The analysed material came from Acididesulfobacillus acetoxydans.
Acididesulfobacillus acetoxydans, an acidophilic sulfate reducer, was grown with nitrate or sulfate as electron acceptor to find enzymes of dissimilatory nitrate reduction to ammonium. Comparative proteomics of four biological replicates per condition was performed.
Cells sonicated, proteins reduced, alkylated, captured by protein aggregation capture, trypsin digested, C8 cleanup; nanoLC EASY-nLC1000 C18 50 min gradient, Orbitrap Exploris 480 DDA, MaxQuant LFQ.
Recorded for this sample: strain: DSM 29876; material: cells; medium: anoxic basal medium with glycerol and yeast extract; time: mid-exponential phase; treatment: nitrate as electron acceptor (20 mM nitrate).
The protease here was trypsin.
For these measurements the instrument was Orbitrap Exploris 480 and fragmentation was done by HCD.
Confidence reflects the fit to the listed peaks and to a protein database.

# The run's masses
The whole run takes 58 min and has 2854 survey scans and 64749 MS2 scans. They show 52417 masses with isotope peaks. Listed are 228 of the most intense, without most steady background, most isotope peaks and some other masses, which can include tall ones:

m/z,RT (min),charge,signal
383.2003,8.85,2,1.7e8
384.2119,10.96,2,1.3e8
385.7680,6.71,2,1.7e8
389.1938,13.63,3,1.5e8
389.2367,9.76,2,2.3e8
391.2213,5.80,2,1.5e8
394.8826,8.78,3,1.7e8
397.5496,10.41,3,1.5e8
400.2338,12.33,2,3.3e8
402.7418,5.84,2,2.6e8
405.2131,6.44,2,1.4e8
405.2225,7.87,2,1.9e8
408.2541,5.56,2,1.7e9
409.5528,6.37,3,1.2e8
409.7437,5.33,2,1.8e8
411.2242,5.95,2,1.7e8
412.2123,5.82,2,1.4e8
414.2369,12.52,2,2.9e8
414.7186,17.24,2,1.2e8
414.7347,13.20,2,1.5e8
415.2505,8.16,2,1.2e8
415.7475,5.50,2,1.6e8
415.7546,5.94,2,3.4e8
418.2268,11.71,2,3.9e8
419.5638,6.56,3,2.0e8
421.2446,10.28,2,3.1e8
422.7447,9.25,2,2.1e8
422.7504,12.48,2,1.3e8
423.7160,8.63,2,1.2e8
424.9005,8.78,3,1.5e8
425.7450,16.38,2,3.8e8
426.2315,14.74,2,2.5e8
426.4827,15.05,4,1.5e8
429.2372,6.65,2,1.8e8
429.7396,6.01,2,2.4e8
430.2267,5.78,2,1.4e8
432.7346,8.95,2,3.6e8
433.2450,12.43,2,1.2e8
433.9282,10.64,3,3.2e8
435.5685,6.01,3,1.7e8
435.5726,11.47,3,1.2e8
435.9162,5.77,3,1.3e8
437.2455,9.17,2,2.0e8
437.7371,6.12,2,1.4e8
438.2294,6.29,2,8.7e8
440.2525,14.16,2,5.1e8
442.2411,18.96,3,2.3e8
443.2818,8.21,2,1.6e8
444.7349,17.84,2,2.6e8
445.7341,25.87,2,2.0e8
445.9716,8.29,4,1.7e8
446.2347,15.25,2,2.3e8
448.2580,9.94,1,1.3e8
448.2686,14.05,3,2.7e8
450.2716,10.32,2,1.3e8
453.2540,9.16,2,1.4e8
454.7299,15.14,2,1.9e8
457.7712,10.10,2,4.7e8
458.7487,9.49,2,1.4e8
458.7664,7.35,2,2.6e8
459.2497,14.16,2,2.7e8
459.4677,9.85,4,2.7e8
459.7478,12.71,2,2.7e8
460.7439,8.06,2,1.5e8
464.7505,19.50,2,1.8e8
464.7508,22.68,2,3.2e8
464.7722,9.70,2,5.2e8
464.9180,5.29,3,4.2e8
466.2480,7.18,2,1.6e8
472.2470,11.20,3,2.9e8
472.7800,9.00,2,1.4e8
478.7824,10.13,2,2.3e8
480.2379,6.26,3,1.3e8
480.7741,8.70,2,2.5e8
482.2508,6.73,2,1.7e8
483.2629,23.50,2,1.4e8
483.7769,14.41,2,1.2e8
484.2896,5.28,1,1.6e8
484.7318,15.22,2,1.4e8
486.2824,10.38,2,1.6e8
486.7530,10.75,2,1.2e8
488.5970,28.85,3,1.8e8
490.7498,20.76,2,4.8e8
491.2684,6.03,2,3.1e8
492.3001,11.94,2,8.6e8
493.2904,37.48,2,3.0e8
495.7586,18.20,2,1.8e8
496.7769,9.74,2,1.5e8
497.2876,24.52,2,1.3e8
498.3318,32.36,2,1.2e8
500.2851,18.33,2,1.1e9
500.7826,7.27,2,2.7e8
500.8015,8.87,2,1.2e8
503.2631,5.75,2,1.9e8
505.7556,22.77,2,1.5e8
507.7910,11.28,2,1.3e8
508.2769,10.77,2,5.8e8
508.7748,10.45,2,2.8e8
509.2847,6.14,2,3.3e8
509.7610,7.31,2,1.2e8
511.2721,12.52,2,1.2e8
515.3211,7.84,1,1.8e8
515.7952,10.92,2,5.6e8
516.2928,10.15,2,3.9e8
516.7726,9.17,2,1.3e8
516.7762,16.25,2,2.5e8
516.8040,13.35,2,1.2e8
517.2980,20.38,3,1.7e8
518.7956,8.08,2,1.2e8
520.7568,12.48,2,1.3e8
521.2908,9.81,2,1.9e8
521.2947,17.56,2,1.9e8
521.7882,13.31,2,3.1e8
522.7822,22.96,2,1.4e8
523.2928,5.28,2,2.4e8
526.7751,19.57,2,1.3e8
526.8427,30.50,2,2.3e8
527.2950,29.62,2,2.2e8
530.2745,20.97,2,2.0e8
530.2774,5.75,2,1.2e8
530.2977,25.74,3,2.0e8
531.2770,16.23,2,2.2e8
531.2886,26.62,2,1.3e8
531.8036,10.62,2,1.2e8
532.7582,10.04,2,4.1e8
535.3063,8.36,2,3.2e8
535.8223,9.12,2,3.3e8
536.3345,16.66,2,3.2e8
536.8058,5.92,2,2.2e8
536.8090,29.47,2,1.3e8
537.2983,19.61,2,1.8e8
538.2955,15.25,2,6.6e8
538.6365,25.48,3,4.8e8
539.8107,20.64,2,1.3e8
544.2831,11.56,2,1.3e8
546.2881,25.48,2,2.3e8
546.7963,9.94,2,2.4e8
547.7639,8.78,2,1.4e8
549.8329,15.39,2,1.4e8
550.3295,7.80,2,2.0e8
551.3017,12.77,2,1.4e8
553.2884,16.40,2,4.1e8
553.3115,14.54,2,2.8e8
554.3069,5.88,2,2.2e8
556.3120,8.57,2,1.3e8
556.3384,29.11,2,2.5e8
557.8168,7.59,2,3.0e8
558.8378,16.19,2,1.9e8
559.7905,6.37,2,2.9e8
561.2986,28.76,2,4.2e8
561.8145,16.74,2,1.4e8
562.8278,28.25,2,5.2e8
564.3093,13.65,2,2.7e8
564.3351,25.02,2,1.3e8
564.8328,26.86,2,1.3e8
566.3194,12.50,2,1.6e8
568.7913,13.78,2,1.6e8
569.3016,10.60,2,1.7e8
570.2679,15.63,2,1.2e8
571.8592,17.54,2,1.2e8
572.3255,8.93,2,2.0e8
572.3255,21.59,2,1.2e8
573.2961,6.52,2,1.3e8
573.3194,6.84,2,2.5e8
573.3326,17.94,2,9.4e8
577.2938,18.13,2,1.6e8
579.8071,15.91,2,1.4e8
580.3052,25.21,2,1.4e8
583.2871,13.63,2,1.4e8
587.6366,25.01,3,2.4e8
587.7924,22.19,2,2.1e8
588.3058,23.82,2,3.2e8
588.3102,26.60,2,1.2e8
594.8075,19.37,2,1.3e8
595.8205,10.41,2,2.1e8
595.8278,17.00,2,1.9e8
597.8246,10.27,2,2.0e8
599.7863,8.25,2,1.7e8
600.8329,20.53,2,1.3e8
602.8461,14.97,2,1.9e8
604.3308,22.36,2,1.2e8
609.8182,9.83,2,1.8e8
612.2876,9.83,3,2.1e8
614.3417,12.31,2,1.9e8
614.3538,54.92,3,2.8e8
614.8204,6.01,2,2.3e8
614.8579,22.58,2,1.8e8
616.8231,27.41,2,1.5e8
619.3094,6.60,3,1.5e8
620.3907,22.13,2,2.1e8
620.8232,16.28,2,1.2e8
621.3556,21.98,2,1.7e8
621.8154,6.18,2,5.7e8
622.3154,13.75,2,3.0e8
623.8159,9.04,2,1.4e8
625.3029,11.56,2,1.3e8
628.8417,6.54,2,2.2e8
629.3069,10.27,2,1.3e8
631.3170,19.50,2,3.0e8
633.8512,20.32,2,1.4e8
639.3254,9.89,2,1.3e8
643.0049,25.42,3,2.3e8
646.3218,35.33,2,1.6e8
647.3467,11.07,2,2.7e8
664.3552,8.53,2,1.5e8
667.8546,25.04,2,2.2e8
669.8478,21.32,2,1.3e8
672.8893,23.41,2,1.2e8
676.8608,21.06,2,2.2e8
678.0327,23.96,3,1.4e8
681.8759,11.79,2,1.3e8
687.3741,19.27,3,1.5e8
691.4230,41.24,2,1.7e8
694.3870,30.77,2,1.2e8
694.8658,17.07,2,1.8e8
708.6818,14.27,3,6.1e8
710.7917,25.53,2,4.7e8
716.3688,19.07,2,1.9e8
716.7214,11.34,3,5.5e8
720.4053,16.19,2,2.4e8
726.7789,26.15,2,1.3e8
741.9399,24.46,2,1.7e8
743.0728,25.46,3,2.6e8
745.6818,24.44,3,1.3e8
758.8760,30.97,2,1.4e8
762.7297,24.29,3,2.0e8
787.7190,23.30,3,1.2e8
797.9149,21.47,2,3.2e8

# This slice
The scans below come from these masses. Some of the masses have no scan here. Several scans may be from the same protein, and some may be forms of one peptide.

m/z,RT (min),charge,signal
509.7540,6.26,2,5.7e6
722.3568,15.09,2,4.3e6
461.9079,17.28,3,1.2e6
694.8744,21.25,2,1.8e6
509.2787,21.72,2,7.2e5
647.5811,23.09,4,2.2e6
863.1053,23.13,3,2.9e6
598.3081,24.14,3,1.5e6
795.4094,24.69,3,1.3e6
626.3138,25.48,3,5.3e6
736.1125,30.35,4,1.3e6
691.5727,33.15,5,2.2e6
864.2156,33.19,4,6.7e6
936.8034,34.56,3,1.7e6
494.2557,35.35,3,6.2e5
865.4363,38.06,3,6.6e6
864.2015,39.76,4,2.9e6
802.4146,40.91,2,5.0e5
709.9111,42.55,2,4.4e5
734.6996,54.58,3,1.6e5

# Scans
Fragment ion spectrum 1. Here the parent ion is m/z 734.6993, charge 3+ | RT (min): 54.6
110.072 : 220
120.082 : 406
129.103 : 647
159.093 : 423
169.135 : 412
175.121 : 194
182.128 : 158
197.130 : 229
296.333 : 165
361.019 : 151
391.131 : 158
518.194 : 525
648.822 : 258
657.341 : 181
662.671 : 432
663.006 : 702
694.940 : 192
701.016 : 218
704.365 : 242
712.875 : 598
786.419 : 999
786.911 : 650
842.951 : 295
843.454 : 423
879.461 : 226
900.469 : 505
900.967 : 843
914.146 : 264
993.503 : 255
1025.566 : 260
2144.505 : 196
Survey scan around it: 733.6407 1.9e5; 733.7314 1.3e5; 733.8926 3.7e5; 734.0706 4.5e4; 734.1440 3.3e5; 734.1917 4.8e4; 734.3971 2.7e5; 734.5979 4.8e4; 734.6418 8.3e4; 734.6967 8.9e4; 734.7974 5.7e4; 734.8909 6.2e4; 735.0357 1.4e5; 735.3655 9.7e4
Best hit: TDWDIFKSLAERFSEMAR
ID confidence: 90%
Source protein: nitrate reductase (quinone) (DEACI_1355, A0A8S0WF62)
Fragment assignments: {"y13++": 786.42, "y15++ 13C": 900.97, "y16+++ 13C": 663.01, "y12++": 712.88, "b4+": 518.19, "y15++": 900.47, "y16+++": 662.67, "imm(W)": 159.09, "y14++ 13C": 843.45, "imm(F)": 120.08, "y14++": 842.95, "y11++": 648.82, "y16++": 993.50, "y12-NH3++": 704.37, "y17+++": 701.02, "y1+": 175.12}

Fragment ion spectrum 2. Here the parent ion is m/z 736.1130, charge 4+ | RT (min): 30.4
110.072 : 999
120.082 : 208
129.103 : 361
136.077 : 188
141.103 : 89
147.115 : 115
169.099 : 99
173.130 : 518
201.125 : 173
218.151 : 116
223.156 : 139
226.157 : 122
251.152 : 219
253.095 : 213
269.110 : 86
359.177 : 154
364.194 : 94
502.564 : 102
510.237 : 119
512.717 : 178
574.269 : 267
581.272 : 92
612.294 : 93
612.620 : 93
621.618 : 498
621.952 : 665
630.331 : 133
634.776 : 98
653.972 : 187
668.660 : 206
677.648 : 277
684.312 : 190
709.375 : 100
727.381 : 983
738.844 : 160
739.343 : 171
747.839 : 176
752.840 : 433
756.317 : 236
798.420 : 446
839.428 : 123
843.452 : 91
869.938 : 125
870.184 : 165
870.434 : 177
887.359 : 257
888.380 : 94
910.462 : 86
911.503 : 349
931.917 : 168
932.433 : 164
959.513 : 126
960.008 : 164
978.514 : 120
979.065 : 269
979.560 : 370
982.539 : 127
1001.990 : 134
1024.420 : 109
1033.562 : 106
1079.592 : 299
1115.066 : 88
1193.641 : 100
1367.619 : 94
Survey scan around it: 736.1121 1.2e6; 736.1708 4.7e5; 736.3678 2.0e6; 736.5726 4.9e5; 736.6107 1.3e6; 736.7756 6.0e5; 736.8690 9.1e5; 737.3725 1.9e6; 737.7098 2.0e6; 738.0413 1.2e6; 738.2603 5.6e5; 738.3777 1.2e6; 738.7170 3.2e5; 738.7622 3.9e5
Best hit: HDLSSTDMHPFVHPFNPAIAPPWEAK
ID confidence: 99%
Source protein: nitrate reductase (quinone) (DEACI_1355, A0A8S0WF62)
Fragment assignments: {"imm(H)": 110.07, "y6+": 727.38, "b16+++ 13C": 621.95, "b16+++": 621.62, "y7+": 798.42, "b13++": 752.84, "y1-H2O+": 129.10, "y8+": 911.50, "y10+": 1079.59, "b18+++": 677.65, "b8+": 887.36, "b7+": 756.32, "b2+": 253.10, "imm(F)": 120.08, "b12++": 684.31, "b17+++": 653.97, "b9++": 512.72, "y2-NH3+": 201.13, "b16++": 931.92, "b25+++": 932.43, "y17++ 13C": 960.01, "y5+": 630.33, "y9+": 982.54, "y17++": 959.51, "int. PPWE": 510.24, "y2+": 218.15, "y1+": 147.12, "b9+": 1024.42, "y6-H2O+": 709.38, "y11+": 1193.64, "int. PA": 169.10, "b11++": 634.78, "y6++": 364.19, "b12+": 1367.62, "int. PPWEA": 581.27, "int. PA-CO": 141.10, "int. MH": 269.11}

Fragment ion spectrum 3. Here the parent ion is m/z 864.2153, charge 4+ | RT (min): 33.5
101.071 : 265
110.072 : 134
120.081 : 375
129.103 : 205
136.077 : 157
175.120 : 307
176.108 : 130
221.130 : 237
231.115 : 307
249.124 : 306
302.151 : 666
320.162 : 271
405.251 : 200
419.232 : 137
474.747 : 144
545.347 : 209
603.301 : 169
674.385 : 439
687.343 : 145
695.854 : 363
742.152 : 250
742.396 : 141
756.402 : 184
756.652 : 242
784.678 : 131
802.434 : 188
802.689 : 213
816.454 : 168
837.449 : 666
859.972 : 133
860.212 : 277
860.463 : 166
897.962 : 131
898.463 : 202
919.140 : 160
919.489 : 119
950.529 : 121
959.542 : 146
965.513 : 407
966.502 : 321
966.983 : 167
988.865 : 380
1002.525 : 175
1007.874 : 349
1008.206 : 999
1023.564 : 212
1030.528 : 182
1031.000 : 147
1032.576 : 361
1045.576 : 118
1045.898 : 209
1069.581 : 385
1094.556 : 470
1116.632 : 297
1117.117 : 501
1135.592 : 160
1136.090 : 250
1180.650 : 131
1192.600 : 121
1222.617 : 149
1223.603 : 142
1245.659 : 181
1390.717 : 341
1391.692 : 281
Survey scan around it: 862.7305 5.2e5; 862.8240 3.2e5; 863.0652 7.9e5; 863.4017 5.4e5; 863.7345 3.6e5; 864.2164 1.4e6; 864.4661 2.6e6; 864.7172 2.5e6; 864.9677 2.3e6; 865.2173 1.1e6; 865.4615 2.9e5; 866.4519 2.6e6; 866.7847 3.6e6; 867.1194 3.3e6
Best hit: FTALGPLLEKNPLGAHGISFPAQEQYEELKR
ID confidence: 99%
Source protein: nitrate reductase (quinone) (DEACI_1355, A0A8S0WF62)
Fragment assignments: {"y27+++ 13C": 1008.21, "b3-H2O+": 302.15, "y6+": 837.45, "y8+": 1094.56, "y5+": 674.39, "y7+": 965.51, "y26+++": 988.87, "imm(F)": 120.08, "y11++": 695.85, "b20++": 1032.58, "y27+++": 1007.87, "y11+": 1390.72, "y16++": 966.50, "b2-H2O+": 231.12, "y1+": 175.12, "b2+": 249.12, "b22++": 1116.63, "b3+": 320.16, "imm(Q)": 101.07, "y20++ 13C": 1136.09, "a2+": 221.13, "b20-H2O++": 1023.56, "y4+": 545.35, "y15++ 13C": 898.46, "y18++": 1030.53, "y9-NH3++": 603.30, "y20++": 1135.59, "imm(Y)": 136.08, "y9+": 1222.62, "y18+++": 687.34, "y7-NH3++": 474.75, "y6++": 419.23, "imm(H)": 110.07, "precursor-NH3++++": 859.97, "y15++": 897.96, "b23++": 1180.65, "y21++": 1192.60, "b19-NH3++": 950.53, "y28+++": 1045.58}

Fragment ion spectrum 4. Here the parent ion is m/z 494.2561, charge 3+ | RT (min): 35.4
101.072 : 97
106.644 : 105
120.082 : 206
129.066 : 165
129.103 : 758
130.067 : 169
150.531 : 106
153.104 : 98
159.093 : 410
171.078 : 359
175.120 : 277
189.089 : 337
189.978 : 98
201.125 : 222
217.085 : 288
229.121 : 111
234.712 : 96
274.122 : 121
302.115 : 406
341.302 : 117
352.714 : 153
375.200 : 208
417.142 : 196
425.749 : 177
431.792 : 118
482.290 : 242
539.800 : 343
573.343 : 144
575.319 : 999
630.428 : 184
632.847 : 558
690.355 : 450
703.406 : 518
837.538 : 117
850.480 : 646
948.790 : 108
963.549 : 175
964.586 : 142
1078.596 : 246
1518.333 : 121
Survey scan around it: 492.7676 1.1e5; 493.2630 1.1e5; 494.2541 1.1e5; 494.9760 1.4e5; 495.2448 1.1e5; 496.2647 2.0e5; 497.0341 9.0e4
Relative to scan 1, the neutral mass is about 721.33 Da lighter. Recurring here: scan 1's y1+. Moved by the same mass, divided by the ion's charge: that scan's y13++ to 425.75 (y7++ here), y14++ to 482.29 (y8++ here), y15++ to 539.80 (y9++ here), y16++ to 632.85 (y10++ here).
Best hit: TDWDIFKSLAER
ID confidence: 99%
Source protein: nitrate reductase (quinone) (DEACI_1355, A0A8S0WF62)
Fragment assignments: {"y5+": 575.32, "y7+": 850.48, "y10++": 632.85, "y6+": 703.41, "y11++": 690.36, "imm(W)": 159.09, "int. DW": 302.12, "y9++": 539.80, "a2+": 189.09, "b2+": 217.09, "y1+": 175.12, "y9+": 1078.60, "y8++": 482.29, "int. SL": 201.13, "y3+": 375.20, "imm(F)": 120.08, "int. DWD": 417.14, "y7++": 425.75, "int. DW-CO": 274.12, "int. DI": 229.12}

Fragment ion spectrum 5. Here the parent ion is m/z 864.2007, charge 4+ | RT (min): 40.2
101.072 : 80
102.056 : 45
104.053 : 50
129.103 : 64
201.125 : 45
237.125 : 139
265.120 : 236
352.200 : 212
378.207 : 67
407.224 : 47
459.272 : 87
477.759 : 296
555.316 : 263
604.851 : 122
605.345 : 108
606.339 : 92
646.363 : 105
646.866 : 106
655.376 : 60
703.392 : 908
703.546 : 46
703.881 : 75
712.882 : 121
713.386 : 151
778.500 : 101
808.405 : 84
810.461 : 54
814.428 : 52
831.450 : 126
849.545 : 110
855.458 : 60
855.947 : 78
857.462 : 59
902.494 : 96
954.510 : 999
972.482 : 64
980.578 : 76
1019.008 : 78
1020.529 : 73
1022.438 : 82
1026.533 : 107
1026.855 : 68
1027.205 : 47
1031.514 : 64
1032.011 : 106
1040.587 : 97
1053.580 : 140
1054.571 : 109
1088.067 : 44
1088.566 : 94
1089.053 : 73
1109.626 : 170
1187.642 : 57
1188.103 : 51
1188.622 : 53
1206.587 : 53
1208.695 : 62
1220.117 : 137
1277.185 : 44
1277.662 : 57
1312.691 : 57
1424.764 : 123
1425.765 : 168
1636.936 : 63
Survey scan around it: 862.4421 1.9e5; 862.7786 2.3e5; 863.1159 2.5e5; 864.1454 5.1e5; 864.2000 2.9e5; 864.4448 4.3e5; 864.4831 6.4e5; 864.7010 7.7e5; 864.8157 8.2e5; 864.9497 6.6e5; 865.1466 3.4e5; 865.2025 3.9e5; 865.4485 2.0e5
Best hit: TYLPGLSKDIVMVPLMHDSPDELAQPFGQVR
ID confidence: 90%
Source protein: nitrate reductase (quinone) (DEACI_1355, A0A8S0WF62)
Fragment assignments: {"y6+": 703.39, "b2+": 265.12, "y6++": 352.20, "a2+": 237.13, "b22++": 1220.12, "y7+": 831.45, "y8+": 902.49, "y5+": 606.34, "y4+": 459.27, "imm(Q)": 101.07, "y18++": 1019.01, "b20-H2O++": 1089.05, "b3+": 378.21, "y7-NH3+": 814.43, "imm(M)": 104.05, "imm(E)": 102.06}
Further peaks fit a co-eluting peptide: VVNRPVIAMEVTDIVPPWNEAIK, charge 3, m/z 864.15; its peaks: b7+ 778.50, y7+ 857.46, y8+ 954.51, b9+ 980.58, y9+ 1053.58, b10+ 1109.63, b11+ 1208.70, b13+ 1424.76

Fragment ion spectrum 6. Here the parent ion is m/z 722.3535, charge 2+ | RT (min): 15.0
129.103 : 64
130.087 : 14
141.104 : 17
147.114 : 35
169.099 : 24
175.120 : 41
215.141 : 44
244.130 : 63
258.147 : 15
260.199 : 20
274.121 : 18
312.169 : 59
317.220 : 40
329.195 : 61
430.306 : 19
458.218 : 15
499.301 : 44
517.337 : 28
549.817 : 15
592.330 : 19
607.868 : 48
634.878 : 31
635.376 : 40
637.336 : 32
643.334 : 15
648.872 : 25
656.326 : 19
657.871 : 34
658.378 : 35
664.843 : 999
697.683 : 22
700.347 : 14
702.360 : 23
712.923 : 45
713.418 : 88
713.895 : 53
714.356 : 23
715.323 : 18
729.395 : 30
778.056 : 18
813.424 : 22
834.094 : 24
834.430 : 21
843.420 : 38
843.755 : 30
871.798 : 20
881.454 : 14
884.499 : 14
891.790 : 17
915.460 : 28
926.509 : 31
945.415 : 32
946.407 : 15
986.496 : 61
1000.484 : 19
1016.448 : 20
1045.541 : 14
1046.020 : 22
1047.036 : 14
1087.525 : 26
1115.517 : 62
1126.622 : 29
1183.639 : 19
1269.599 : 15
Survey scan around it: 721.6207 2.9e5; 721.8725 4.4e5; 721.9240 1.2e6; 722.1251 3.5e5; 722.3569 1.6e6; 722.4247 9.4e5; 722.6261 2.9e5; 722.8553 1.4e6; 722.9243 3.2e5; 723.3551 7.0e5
Best hit: DWRAGETEAVPGR
ID confidence: 99%
Source protein: nitrate reductase (quinone) (DEACI_1355, A0A8S0WF62)
Fragment assignments: {"y12++": 664.84, "b10+": 1115.52, "y10+": 986.50, "y3+": 329.20, "y3-NH3+": 312.17, "y5+": 499.30, "y1+": 175.12, "b8+": 945.42, "y7+": 729.40, "y9+": 915.46, "a10+": 1087.53, "b9+": 1016.45, "y12-NH3++": 656.33, "a2+": 274.12, "b6+": 715.32, "b3+": 458.22, "b12+": 1269.60}
Further peaks fit a co-eluting peptide: IDRENGKISLGLK, charge 2, m/z 721.92; its peaks: y1+ 147.11, y2+ 260.20, y3+ 317.22, y4+ 430.31, y5+ 517.34, b7+ 813.42, b8+ 926.51, b10+ 1126.62

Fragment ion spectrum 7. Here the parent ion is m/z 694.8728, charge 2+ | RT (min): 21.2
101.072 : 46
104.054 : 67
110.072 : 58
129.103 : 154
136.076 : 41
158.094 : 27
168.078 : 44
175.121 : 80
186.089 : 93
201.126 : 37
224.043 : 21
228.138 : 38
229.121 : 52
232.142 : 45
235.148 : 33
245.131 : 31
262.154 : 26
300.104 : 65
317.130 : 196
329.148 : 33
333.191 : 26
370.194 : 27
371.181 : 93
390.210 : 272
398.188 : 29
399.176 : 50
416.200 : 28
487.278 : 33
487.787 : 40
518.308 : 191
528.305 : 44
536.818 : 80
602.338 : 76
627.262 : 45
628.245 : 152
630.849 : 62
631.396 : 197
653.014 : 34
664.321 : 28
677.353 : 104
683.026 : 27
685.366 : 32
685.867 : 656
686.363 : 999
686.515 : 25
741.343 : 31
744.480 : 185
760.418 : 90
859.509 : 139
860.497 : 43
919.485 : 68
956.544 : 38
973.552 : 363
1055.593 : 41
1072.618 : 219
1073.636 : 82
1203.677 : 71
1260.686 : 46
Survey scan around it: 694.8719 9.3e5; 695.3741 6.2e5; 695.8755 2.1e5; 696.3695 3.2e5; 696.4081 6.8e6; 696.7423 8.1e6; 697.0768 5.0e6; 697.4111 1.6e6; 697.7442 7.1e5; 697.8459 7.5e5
Best hit: QGMVNDILKGTGR
ID confidence: 99%
Source protein: Oligopeptide-binding protein AppA (DEACI_0156, A0A8S0X2W0)
Fragment assignments: {"precursor-NH3++": 686.36, "precursor-H2O++": 685.87, "y9+": 973.55, "y4+": 390.21, "y10+": 1072.62, "y6+": 631.40, "b3+": 317.13, "y5+": 518.31, "y7+": 744.48, "b6-NH3+": 628.25, "y8+": 859.51, "b2+": 186.09, "y10++": 536.82, "y1+": 175.12, "y11++": 602.34, "imm(M)": 104.05, "b3-NH3+": 300.10, "y12++": 630.85, "int. DI": 229.12, "b4-NH3+": 399.18, "y12+": 1260.69, "a1+": 101.07, "y2+": 232.14, "b6-H2O+": 627.26, "y10-NH3++": 528.31, "b2-H2O+": 168.08, "y10-NH3+": 1055.59, "int. DI-CO": 201.13, "y9++": 487.28, "int. VND": 329.15, "b4-H2O+": 398.19, "b4+": 416.20, "a2+": 158.09, "y3+": 333.19}

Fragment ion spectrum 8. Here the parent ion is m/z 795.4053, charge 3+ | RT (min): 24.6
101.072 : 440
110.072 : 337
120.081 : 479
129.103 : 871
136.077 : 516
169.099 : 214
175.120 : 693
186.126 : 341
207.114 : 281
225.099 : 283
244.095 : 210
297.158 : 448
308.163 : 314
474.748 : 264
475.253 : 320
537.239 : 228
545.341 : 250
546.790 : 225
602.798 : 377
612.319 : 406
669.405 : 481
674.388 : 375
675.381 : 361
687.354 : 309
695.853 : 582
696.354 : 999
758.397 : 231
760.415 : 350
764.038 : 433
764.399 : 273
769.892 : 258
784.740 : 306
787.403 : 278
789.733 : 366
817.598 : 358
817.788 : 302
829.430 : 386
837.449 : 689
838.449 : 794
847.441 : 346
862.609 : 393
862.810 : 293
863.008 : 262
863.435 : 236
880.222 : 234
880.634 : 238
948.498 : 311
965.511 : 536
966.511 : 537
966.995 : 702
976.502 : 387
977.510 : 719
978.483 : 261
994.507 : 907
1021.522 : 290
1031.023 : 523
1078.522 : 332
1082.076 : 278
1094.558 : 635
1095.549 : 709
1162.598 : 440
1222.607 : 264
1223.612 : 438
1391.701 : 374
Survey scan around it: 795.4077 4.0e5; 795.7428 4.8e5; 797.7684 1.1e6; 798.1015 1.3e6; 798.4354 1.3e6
Against scan 3, the neutral mass is about 1069.64 Da lighter. The peaks in common include that scan's y1+, y4+, y5+, y6+, y7+, y8+, y9+ and y11++.
Best hit: NPLGAHGISFPAQEQYEELKR
ID confidence: 99%
Source protein: nitrate reductase (quinone) (DEACI_1355, A0A8S0WF62)
Fragment assignments: {"b10+": 994.51, "y1+": 175.12, "y6+": 837.45, "y8+": 1094.56, "y11++": 695.85, "y7+ 13C": 966.51, "y7+": 965.51, "imm(Y)": 136.08, "imm(F)": 120.08, "int. PAQ": 297.16, "b12+": 1162.60, "imm(Q)": 101.07, "b10-H2O+": 976.50, "b9-H2O+": 829.43, "y9-H2O++": 602.80, "y5+": 674.39, "precursor-NH3+++": 789.73, "b8+": 760.42, "b9+": 847.44, "imm(H)": 110.07, "b3-NH3+": 308.16, "y18-H2O++": 1021.52, "y7-NH3++": 474.75, "y9+": 1222.61, "y4+": 545.34}

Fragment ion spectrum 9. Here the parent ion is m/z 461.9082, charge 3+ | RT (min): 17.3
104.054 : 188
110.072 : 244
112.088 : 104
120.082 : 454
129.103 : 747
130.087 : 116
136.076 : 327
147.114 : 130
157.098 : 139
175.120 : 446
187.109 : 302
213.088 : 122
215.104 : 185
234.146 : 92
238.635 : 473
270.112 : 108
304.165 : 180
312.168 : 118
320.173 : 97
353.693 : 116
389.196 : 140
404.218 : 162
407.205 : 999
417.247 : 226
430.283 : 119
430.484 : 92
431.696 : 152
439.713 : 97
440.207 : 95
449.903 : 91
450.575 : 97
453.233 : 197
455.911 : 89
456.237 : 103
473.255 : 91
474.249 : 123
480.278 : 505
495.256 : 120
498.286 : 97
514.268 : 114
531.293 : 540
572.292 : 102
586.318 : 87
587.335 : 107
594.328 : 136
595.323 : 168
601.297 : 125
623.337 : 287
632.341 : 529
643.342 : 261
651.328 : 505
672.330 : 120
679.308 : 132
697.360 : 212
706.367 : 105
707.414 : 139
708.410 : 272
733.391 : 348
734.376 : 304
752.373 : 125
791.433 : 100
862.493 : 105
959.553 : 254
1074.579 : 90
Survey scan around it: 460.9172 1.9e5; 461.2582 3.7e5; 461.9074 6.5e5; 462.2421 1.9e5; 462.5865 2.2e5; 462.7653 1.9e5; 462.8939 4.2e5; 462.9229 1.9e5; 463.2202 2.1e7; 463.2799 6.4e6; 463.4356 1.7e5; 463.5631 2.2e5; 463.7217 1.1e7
Best hit: RYSPFTTNIER
ID confidence: 99%
Source protein: nitrate reductase (quinone) (DEACI_1355, A0A8S0WF62)
Fragment assignments: {"b3+": 407.21, "y4+": 531.29, "y5+": 632.34, "b5+": 651.33, "imm(F)": 120.08, "y1+": 175.12, "y6+": 733.39, "imm(Y)": 136.08, "b6-H2O+": 734.38, "a5+": 623.34, "y3+": 417.25, "y2+": 304.17, "b3-H2O+": 389.20, "b6+": 752.37, "y4-NH3+": 514.27, "imm(R-NH3)": 112.09, "precursor-NH3+++": 456.24, "b2+": 320.17, "precursor-H2O+++": 455.91}

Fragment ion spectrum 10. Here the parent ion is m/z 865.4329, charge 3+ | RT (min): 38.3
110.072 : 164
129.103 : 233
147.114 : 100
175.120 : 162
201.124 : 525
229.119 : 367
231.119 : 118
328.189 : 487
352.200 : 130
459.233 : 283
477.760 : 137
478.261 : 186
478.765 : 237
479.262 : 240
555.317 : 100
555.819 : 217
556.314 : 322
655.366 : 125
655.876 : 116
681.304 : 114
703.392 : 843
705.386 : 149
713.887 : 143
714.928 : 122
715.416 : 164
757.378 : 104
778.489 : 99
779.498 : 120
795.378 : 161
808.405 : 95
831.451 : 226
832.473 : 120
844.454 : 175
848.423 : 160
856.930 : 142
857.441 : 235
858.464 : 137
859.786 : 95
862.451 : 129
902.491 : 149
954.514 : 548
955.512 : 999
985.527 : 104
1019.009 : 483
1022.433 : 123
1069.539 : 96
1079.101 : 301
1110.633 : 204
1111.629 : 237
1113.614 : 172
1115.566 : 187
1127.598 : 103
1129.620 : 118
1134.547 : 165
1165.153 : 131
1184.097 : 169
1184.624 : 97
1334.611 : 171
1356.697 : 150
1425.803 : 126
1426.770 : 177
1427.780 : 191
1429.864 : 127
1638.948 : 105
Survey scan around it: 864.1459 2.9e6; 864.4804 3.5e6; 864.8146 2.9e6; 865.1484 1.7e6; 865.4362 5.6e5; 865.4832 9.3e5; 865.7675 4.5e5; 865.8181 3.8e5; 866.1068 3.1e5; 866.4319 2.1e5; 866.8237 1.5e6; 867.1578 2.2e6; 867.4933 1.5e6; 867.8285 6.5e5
Against scan 5, this peptide measures about 859.50 Da lighter. Shared peaks include scan 5's y6+, y6++, y7+, y8+ and y18++.
Best hit: DIVMVPLMHDSPDELAQPFGQVR
ID confidence: 90%
Source protein: nitrate reductase (quinone) (DEACI_1355, A0A8S0WF62)
Fragment assignments: {"y6+": 703.39, "a2+": 201.12, "b3+": 328.19, "y18++": 1019.01, "b2+": 229.12, "b4+": 459.23, "y7+": 831.45, "imm(H)": 110.07, "y1+": 175.12, "y12+": 1356.70, "y8+": 902.49, "y6++": 352.20, "int. PLMHDS": 681.30, "y10-NH3+": 1127.60}

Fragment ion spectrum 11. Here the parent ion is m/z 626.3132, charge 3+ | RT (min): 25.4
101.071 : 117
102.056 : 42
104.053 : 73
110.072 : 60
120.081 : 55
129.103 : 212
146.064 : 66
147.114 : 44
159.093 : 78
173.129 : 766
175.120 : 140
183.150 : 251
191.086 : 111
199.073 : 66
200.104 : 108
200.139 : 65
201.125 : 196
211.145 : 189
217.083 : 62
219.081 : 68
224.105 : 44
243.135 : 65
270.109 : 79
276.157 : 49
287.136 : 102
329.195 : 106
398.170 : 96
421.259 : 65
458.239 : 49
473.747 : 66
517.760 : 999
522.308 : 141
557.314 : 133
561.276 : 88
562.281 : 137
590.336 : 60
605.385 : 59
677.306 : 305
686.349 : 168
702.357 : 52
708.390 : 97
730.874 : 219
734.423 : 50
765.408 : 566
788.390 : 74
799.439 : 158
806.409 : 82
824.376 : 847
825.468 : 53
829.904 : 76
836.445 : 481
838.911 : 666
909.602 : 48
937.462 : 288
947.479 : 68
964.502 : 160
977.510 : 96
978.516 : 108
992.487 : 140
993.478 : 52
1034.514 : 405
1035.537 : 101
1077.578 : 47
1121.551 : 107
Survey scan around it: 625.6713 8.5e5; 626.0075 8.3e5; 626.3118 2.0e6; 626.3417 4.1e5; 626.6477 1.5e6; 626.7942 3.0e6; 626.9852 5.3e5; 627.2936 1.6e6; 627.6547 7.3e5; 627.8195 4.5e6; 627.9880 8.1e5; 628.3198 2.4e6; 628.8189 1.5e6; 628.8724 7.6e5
Best hit: TVTDGPWKWSEWKEK
ID confidence: 99%
Source protein: Oligopeptide-binding protein AppA (DEACI_0156, A0A8S0X2W0)
Fragment assignments: {"a2+": 173.13, "y13++": 838.91, "y11++": 730.87, "y1-H2O+": 129.10, "b2+": 201.13, "y7+": 992.49, "y6+": 806.41, "int. DGP": 270.11, "imm(W)": 159.09, "y13-H2O++": 829.90, "y12++": 788.39, "y4+": 590.34, "y10++": 702.36, "y2+": 276.16, "y1+": 147.11, "imm(E)": 102.06}
Further peaks fit a co-eluting peptide: ESAQAGWTFVR, charge 2, m/z 626.31; its peaks: y1+ 175.12, b2+ 217.08, y3+ 421.26, y4+ 522.31, y5+ 708.39, y6+ 765.41, y7+ 836.45, y8+ 964.50, y9+ 1035.54

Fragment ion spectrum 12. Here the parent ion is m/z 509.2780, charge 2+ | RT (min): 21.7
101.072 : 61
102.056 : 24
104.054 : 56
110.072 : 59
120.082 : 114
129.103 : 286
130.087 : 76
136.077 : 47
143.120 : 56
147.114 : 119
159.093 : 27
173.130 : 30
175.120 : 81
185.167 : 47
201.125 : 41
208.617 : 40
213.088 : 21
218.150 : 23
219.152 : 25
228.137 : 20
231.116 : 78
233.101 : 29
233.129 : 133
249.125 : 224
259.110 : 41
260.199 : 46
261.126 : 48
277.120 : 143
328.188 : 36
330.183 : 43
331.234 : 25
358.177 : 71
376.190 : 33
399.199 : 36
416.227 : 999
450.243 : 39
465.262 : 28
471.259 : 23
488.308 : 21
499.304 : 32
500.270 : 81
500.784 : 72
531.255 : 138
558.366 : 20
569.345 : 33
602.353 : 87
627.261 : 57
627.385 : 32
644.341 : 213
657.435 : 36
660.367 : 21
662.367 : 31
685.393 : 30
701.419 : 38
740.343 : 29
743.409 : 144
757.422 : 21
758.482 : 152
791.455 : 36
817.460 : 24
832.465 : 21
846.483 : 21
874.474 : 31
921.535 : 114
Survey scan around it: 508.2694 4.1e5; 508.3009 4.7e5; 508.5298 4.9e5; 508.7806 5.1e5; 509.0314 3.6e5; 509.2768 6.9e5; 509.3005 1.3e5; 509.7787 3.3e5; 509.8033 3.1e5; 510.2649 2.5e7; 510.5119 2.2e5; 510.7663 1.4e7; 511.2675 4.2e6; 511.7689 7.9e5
Against scan 7, the neutral mass is about 371.19 Da lighter. Shifted by that mass: that scan's y5+ to 147.11 (y1+ here), y6+ to 260.20 (y2+ here), y8+ to 488.31 (y4+ here), y9+ to 602.35 (y5+ here), y10+ to 701.42 (y6+ here).
Best hit: QGMVNDILK
ID confidence: 90%
Source protein: Oligopeptide-binding protein AppA (DEACI_0156, A0A8S0X2W0)
Fragment assignments: {"y1-H2O+": 129.10, "y1+": 147.11, "y5+": 602.35, "precursor-H2O++": 500.27, "y1-NH3+": 130.09, "a1+": 101.07, "b6-H2O+": 627.26, "imm(M)": 104.05, "y2+": 260.20, "y6+": 701.42, "b7-H2O+": 740.34, "y4+": 488.31, "y7+": 832.47}
Further peaks fit a co-eluting peptide: EFVLDPGSR, charge 2, m/z 510.26; its peaks: y1+ 175.12, b2+ 277.12, b3+ 376.19, y4+ 416.23, y5+ 531.26, y6+ 644.34, y7+ 743.41

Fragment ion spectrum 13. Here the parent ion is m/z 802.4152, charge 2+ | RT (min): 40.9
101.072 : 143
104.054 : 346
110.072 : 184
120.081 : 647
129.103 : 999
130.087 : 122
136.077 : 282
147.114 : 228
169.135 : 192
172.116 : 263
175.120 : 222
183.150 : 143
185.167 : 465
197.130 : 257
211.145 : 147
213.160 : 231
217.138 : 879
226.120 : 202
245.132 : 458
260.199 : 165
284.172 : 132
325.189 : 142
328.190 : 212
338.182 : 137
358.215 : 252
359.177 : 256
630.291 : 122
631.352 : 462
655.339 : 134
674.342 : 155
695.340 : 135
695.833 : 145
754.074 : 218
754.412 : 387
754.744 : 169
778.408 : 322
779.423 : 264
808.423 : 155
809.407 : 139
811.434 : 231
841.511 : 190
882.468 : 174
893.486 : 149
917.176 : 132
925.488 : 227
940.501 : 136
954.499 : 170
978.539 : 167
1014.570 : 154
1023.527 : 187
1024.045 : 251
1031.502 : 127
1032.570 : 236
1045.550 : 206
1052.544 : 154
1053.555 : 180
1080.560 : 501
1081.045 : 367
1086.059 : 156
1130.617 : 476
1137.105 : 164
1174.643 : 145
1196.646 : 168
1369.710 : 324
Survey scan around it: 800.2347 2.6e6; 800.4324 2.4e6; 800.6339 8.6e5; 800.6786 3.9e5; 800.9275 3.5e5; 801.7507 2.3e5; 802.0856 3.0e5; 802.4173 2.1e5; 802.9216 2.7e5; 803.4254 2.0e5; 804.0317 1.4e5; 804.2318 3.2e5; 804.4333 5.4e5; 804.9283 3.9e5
Best hit: no peptide assigned
Some peaks fit a peptide that may have been co-isolated: VIDFGGWEMPVQYAGVIEEHK, charge 3, m/z 802.06; its peaks: y1+ 147.11, b2+ 213.16, y2+ 284.17, y5+ 655.34, y6+ 754.41, y7+ 811.43, y8+ 882.47, y12+ 1369.71

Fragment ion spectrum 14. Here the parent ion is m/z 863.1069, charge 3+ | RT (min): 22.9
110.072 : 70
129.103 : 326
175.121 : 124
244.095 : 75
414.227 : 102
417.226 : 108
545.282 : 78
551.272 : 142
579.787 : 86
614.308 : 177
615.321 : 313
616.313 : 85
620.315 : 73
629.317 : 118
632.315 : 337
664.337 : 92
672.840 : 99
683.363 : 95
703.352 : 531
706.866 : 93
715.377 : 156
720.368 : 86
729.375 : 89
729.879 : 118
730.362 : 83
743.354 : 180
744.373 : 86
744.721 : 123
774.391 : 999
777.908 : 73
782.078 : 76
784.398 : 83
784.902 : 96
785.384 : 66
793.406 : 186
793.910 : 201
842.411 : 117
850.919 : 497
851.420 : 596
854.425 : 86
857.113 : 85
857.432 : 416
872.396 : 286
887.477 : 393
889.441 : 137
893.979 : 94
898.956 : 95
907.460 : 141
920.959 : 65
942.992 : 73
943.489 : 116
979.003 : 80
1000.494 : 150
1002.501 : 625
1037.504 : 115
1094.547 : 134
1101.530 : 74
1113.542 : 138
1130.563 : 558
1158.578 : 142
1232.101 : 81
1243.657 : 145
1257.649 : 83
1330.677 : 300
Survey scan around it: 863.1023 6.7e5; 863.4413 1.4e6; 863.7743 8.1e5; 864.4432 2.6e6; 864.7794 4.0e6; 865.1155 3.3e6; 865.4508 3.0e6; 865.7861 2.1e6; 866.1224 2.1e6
Best hit: AWRAEEEKTGVSLQDIAASQAGNR
ID confidence: 99%
Source protein: nitrate reductase (quinone) (DEACI_1355, A0A8S0WF62)
Fragment assignments: {"y8+": 774.39, "y10+": 1002.50, "b15++ 13C": 851.42, "y11+": 1130.56, "y7+": 703.35, "b15++": 850.92, "precursor-NH3+++": 857.43, "y9+": 887.48, "y6+": 632.32, "y13+": 1330.68, "b7+": 872.40, "b14++ 13C": 793.91, "b14++": 793.41, "b6+": 743.35, "b5+": 614.31, "y14++": 715.38, "b8+": 1000.49, "y12+": 1243.66, "b9++": 551.27, "b16++": 907.46, "y11-NH3+": 1113.54, "y1+": 175.12, "b11++": 629.32, "b13++ 13C": 729.88, "b15-NH3++": 842.41, "b17++ 13C": 943.49, "y4+": 417.23, "b3+": 414.23, "b12++": 672.84, "b14-NH3++": 784.90, "b16-NH3++": 898.96, "y14-NH3++": 706.87, "b13++": 729.38, "b10++": 579.79, "b13-H2O++": 720.37, "precursor-H2O+++": 857.11, "b14-H2O++": 784.40, "y19-NH3++": 979.00, "y5+": 545.28, "int. QD": 244.10, "b9+": 1101.53, "b11-H2O++": 620.32, "b17++": 942.99}

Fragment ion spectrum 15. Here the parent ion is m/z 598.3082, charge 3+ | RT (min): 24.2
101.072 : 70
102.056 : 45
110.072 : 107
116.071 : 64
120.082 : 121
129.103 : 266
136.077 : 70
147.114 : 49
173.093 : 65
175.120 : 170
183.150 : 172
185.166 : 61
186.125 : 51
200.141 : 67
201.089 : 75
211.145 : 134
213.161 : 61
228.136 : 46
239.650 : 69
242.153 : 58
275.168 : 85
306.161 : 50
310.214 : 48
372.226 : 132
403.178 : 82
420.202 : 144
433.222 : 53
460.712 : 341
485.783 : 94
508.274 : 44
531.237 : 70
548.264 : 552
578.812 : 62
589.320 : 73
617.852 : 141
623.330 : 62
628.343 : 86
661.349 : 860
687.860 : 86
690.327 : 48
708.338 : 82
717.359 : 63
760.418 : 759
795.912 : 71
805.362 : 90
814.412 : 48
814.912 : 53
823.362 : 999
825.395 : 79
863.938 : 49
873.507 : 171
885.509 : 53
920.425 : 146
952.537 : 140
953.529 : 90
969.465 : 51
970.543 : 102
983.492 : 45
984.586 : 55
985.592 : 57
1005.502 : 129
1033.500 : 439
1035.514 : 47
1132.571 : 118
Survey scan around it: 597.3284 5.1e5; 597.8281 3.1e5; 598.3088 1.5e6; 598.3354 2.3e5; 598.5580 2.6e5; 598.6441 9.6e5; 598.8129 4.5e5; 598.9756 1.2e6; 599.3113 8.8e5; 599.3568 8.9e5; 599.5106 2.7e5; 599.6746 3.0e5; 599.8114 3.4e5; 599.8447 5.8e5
Best hit: RFESTSDPLVLQNMR
ID confidence: 99%
Source protein: NTF2-like domain protein (DEACI_1156, A0A8S0WF13)
Fragment assignments: {"b7+": 823.36, "y5+": 661.35, "y6+": 760.42, "y4+": 548.26, "b9+": 1033.50, "b8++": 460.71, "int. PL-CO": 183.15, "y7+": 873.51, "y1+": 175.12, "b8+": 920.43, "y3+": 420.20, "int. PL": 211.15, "a9+": 1005.50, "imm(F)": 120.08, "b10+": 1132.57, "y8++": 485.78, "y8-NH3+": 953.53, "y3-NH3+": 403.18, "b6+": 708.34, "imm(Q)": 101.07, "y4-NH3+": 531.24, "b11++": 623.33, "int. LV-CO": 185.17, "int. LV": 213.16, "int. LQ": 242.15, "b3+": 433.22, "y2+": 306.16, "int. PLV": 310.21, "b6-H2O+": 690.33, "imm(E)": 102.06}

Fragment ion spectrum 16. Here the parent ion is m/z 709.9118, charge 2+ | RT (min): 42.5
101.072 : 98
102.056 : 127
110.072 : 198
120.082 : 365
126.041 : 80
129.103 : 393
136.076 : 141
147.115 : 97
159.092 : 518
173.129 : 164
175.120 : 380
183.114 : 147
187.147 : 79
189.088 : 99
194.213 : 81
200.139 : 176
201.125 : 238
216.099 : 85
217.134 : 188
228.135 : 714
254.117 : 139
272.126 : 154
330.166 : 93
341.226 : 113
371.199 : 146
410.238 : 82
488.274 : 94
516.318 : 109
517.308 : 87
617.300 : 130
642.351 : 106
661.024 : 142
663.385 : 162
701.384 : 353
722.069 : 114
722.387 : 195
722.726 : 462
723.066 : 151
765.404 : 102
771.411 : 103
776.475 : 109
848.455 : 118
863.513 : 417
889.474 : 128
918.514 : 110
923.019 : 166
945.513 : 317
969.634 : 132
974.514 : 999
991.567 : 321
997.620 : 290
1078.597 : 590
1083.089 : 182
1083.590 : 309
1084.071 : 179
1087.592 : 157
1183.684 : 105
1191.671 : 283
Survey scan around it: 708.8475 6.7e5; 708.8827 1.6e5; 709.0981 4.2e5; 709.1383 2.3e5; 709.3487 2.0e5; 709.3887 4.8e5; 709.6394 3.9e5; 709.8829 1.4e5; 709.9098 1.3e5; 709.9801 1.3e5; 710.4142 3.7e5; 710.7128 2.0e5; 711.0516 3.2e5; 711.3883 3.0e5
Best hit: INLSQSLFELVR
ID confidence: 99%
Source protein: DUF445 domain-containing protein (DEACI_1046, A0A8S0VW58)
Fragment assignments: {"b2+": 228.14, "y9+": 1078.60, "y7+": 863.51, "y1+": 175.12, "imm(F)": 120.08, "precursor-NH3++": 701.38, "y8+": 991.57, "y10+": 1191.67, "int. LS": 201.13, "a2+": 200.14, "int. LS-CO": 173.13, "y5+": 663.39, "int. LS-H2O": 183.11, "imm(E)": 102.06, "b3+": 341.23, "y4+": 516.32, "y6+": 776.48, "imm(Q)": 101.07, "int. SQ": 216.10, "b4-H2O+": 410.24}

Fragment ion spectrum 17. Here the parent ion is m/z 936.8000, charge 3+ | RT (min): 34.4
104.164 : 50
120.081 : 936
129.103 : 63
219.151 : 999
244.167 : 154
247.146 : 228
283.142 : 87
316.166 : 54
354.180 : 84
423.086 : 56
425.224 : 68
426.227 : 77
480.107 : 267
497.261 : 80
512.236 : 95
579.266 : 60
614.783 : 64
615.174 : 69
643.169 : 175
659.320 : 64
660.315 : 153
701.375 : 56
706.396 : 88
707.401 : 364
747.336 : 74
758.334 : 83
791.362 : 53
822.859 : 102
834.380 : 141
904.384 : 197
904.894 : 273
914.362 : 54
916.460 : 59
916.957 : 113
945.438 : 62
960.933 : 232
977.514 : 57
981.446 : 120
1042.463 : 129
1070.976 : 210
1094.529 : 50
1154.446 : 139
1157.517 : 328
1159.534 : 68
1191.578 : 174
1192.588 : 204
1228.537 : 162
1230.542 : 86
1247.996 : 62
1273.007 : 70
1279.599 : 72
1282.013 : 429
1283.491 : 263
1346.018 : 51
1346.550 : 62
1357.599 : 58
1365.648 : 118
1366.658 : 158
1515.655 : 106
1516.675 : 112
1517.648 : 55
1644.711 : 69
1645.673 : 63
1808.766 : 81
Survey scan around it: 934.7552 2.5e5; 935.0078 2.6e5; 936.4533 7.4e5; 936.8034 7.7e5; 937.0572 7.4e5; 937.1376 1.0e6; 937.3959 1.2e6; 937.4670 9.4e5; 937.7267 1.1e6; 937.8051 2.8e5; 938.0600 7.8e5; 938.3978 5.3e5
Best hit: LTFDSITAQPGQAISSPIFSGNTEGNR
ID confidence: 90%
Source protein: nitrate reductase (quinone) (DEACI_1355, A0A8S0WF62)
Fragment assignments: {"imm(F)": 120.08, "y11+ 13C": 1192.59, "y11+": 1191.58, "y13+ 13C": 1366.66, "y8+": 834.38, "y9+": 981.45, "y13+": 1365.65, "y18++ 13C": 916.96, "y7+": 747.34, "y18++": 916.46, "b9+": 977.51, "y10+": 1094.53}

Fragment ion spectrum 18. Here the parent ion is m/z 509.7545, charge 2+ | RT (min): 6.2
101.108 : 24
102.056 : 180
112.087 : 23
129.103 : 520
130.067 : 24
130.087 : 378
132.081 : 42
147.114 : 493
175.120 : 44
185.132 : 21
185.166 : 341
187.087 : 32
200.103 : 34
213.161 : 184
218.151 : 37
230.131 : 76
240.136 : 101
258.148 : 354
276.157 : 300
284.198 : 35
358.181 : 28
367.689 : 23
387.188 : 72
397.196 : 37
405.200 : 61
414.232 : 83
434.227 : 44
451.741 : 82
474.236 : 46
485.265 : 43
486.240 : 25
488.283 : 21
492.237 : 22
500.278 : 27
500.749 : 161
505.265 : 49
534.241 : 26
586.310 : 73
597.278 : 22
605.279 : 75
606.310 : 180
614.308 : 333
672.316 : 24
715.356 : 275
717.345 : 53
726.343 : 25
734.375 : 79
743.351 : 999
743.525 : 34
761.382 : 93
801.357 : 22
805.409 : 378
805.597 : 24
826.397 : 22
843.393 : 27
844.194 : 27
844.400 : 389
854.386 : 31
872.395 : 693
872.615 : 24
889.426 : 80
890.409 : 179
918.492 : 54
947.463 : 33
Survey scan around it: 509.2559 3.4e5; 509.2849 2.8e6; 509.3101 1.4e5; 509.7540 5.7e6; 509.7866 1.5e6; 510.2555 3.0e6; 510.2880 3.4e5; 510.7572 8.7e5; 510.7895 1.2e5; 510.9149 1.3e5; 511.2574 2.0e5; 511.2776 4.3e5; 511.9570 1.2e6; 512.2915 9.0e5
Compared with scan 14, the neutral mass is about 1568.80 Da lighter. Shared peaks include scan 14's b5+, b6+ and b7+.
Best hit: AWRAEEEK
ID confidence: 99%
Source protein: nitrate reductase (quinone) (DEACI_1355, A0A8S0WF62)
Fragment assignments: {"b6+": 743.35, "b7+": 872.40, "y1-H2O+": 129.10, "y1+": 147.11, "a7+": 844.40, "y1-NH3+": 130.09, "y2-H2O+": 258.15, "b5+": 614.31, "y2+": 276.16, "a6+": 715.36, "imm(E)": 102.06, "precursor-H2O++": 500.75, "y6+": 761.38, "a2+": 230.13, "y5+": 605.28, "a5+": 586.31, "y3-H2O+": 387.19, "y3+": 405.20, "y7++": 474.24, "b4+": 485.27, "b3-NH3+": 397.20, "y7+": 947.46, "b7-H2O+": 854.39, "y4+": 534.24, "imm(K)": 101.11, "imm(R-NH3)": 112.09, "b5-NH3+": 597.28}
Further peaks fit a co-eluting peptide: VLAQTASEAK, charge 2, m/z 509.28; its peaks: b2+ 213.16, y2+ 218.15, b3+ 284.20, y4+ 434.23, y5+ 505.27, y6+ 606.31, y7+ 734.38, y8+ 805.41, y9+ 918.49

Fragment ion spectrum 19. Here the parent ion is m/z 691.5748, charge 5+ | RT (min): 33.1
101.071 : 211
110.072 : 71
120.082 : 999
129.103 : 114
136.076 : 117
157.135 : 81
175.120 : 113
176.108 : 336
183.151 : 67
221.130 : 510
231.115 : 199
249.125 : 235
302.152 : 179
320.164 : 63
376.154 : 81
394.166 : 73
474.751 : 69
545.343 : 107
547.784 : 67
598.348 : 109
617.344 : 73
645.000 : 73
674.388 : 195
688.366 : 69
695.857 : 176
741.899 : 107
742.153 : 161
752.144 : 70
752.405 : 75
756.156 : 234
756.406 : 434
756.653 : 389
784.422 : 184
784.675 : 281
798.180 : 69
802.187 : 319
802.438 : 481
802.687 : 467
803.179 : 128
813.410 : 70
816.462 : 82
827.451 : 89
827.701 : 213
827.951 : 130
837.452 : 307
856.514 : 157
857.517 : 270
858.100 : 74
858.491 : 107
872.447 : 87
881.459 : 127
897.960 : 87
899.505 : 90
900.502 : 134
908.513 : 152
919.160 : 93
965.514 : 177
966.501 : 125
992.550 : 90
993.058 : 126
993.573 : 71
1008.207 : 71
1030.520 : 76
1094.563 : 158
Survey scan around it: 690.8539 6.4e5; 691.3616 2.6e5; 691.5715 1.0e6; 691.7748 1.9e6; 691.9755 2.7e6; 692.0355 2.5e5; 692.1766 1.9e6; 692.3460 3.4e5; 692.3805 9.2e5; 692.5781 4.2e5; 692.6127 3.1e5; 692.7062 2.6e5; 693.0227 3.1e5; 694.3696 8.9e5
The same neutral mass as scan 3, at another charge and at about the same time. Shared peaks include scan 3's y5+, y6+, y7+, y8+, y11++, y15++, y16++ and y18++.
Best hit: FTALGPLLEKNPLGAHGISFPAQEQYEELKR
ID confidence: 90%
Source protein: nitrate reductase (quinone) (DEACI_1355, A0A8S0WF62)
Fragment assignments: {"imm(F)": 120.08, "a2+": 221.13, "y6+": 837.45, "b2+": 249.13, "imm(Q)": 101.07, "b2-H2O+": 231.12, "y5+": 674.39, "b3-H2O+": 302.15, "y7+": 965.51, "y11++": 695.86, "y8+": 1094.56, "y16++": 966.50, "imm(Y)": 136.08, "y1+": 175.12, "y4+": 545.34, "y15++": 897.96, "y18++": 1030.52, "imm(H)": 110.07, "y7-NH3++": 474.75, "y8++": 547.78, "b3+": 320.16}

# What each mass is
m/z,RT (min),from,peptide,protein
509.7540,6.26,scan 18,AWRAEEEK,nitrate reductase (quinone) (A0A8S0WF62)
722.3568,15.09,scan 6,DWRAGETEAVPGR,nitrate reductase (quinone) (A0A8S0WF62)
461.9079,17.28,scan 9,RYSPFTTNIER,nitrate reductase (quinone) (A0A8S0WF62)
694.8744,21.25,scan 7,QGMVNDILKGTGR,Oligopeptide-binding protein AppA (A0A8S0X2W0)
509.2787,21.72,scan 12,QGMVNDILK,Oligopeptide-binding protein AppA (A0A8S0X2W0)
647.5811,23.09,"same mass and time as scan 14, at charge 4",AWRAEEEKTGVSLQDIAASQAGNR,nitrate reductase (quinone) (A0A8S0WF62)
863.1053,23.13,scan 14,AWRAEEEKTGVSLQDIAASQAGNR,nitrate reductase (quinone) (A0A8S0WF62)
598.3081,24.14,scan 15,RFESTSDPLVLQNMR,NTF2-like domain protein (A0A8S0WF13)
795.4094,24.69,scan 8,NPLGAHGISFPAQEQYEELKR,nitrate reductase (quinone) (A0A8S0WF62)
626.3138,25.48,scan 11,TVTDGPWKWSEWKEK,Oligopeptide-binding protein AppA (A0A8S0X2W0)
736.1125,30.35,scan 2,HDLSSTDMHPFVHPFNPAIAPPWEAK,nitrate reductase (quinone) (A0A8S0WF62)
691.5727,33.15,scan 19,FTALGPLLEKNPLGAHGISFPAQEQYEELKR,nitrate reductase (quinone) (A0A8S0WF62)
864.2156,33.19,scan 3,FTALGPLLEKNPLGAHGISFPAQEQYEELKR,nitrate reductase (quinone) (A0A8S0WF62)
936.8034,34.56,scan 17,LTFDSITAQPGQAISSPIFSGNTEGNR,nitrate reductase (quinone) (A0A8S0WF62)
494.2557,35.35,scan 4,TDWDIFKSLAER,nitrate reductase (quinone) (A0A8S0WF62)
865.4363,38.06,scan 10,DIVMVPLMHDSPDELAQPFGQVR,nitrate reductase (quinone) (A0A8S0WF62)
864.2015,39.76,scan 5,TYLPGLSKDIVMVPLMHDSPDELAQPFGQVR,nitrate reductase (quinone) (A0A8S0WF62)
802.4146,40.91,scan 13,unknown,-
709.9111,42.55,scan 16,INLSQSLFELVR,DUF445 domain-containing protein (A0A8S0VW58)
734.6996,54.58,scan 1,TDWDIFKSLAERFSEMAR,nitrate reductase (quinone) (A0A8S0WF62)

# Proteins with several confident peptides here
- Scans 1, 2, 3, 4, 5, 6, 8, 9, 10, 14, 17, 18 and 19: 12 peptides of nitrate reductase (quinone) (DEACI_1355, A0A8S0WF62). These scans cover residues 785-872, 891-921 and 963-1024 of its 1228 residues.
- Scans 7, 11 and 12: 3 peptides of Oligopeptide-binding protein AppA (DEACI_0156, A0A8S0X2W0). These scans cover residues 210-224 and 330-342 of its 562 residues.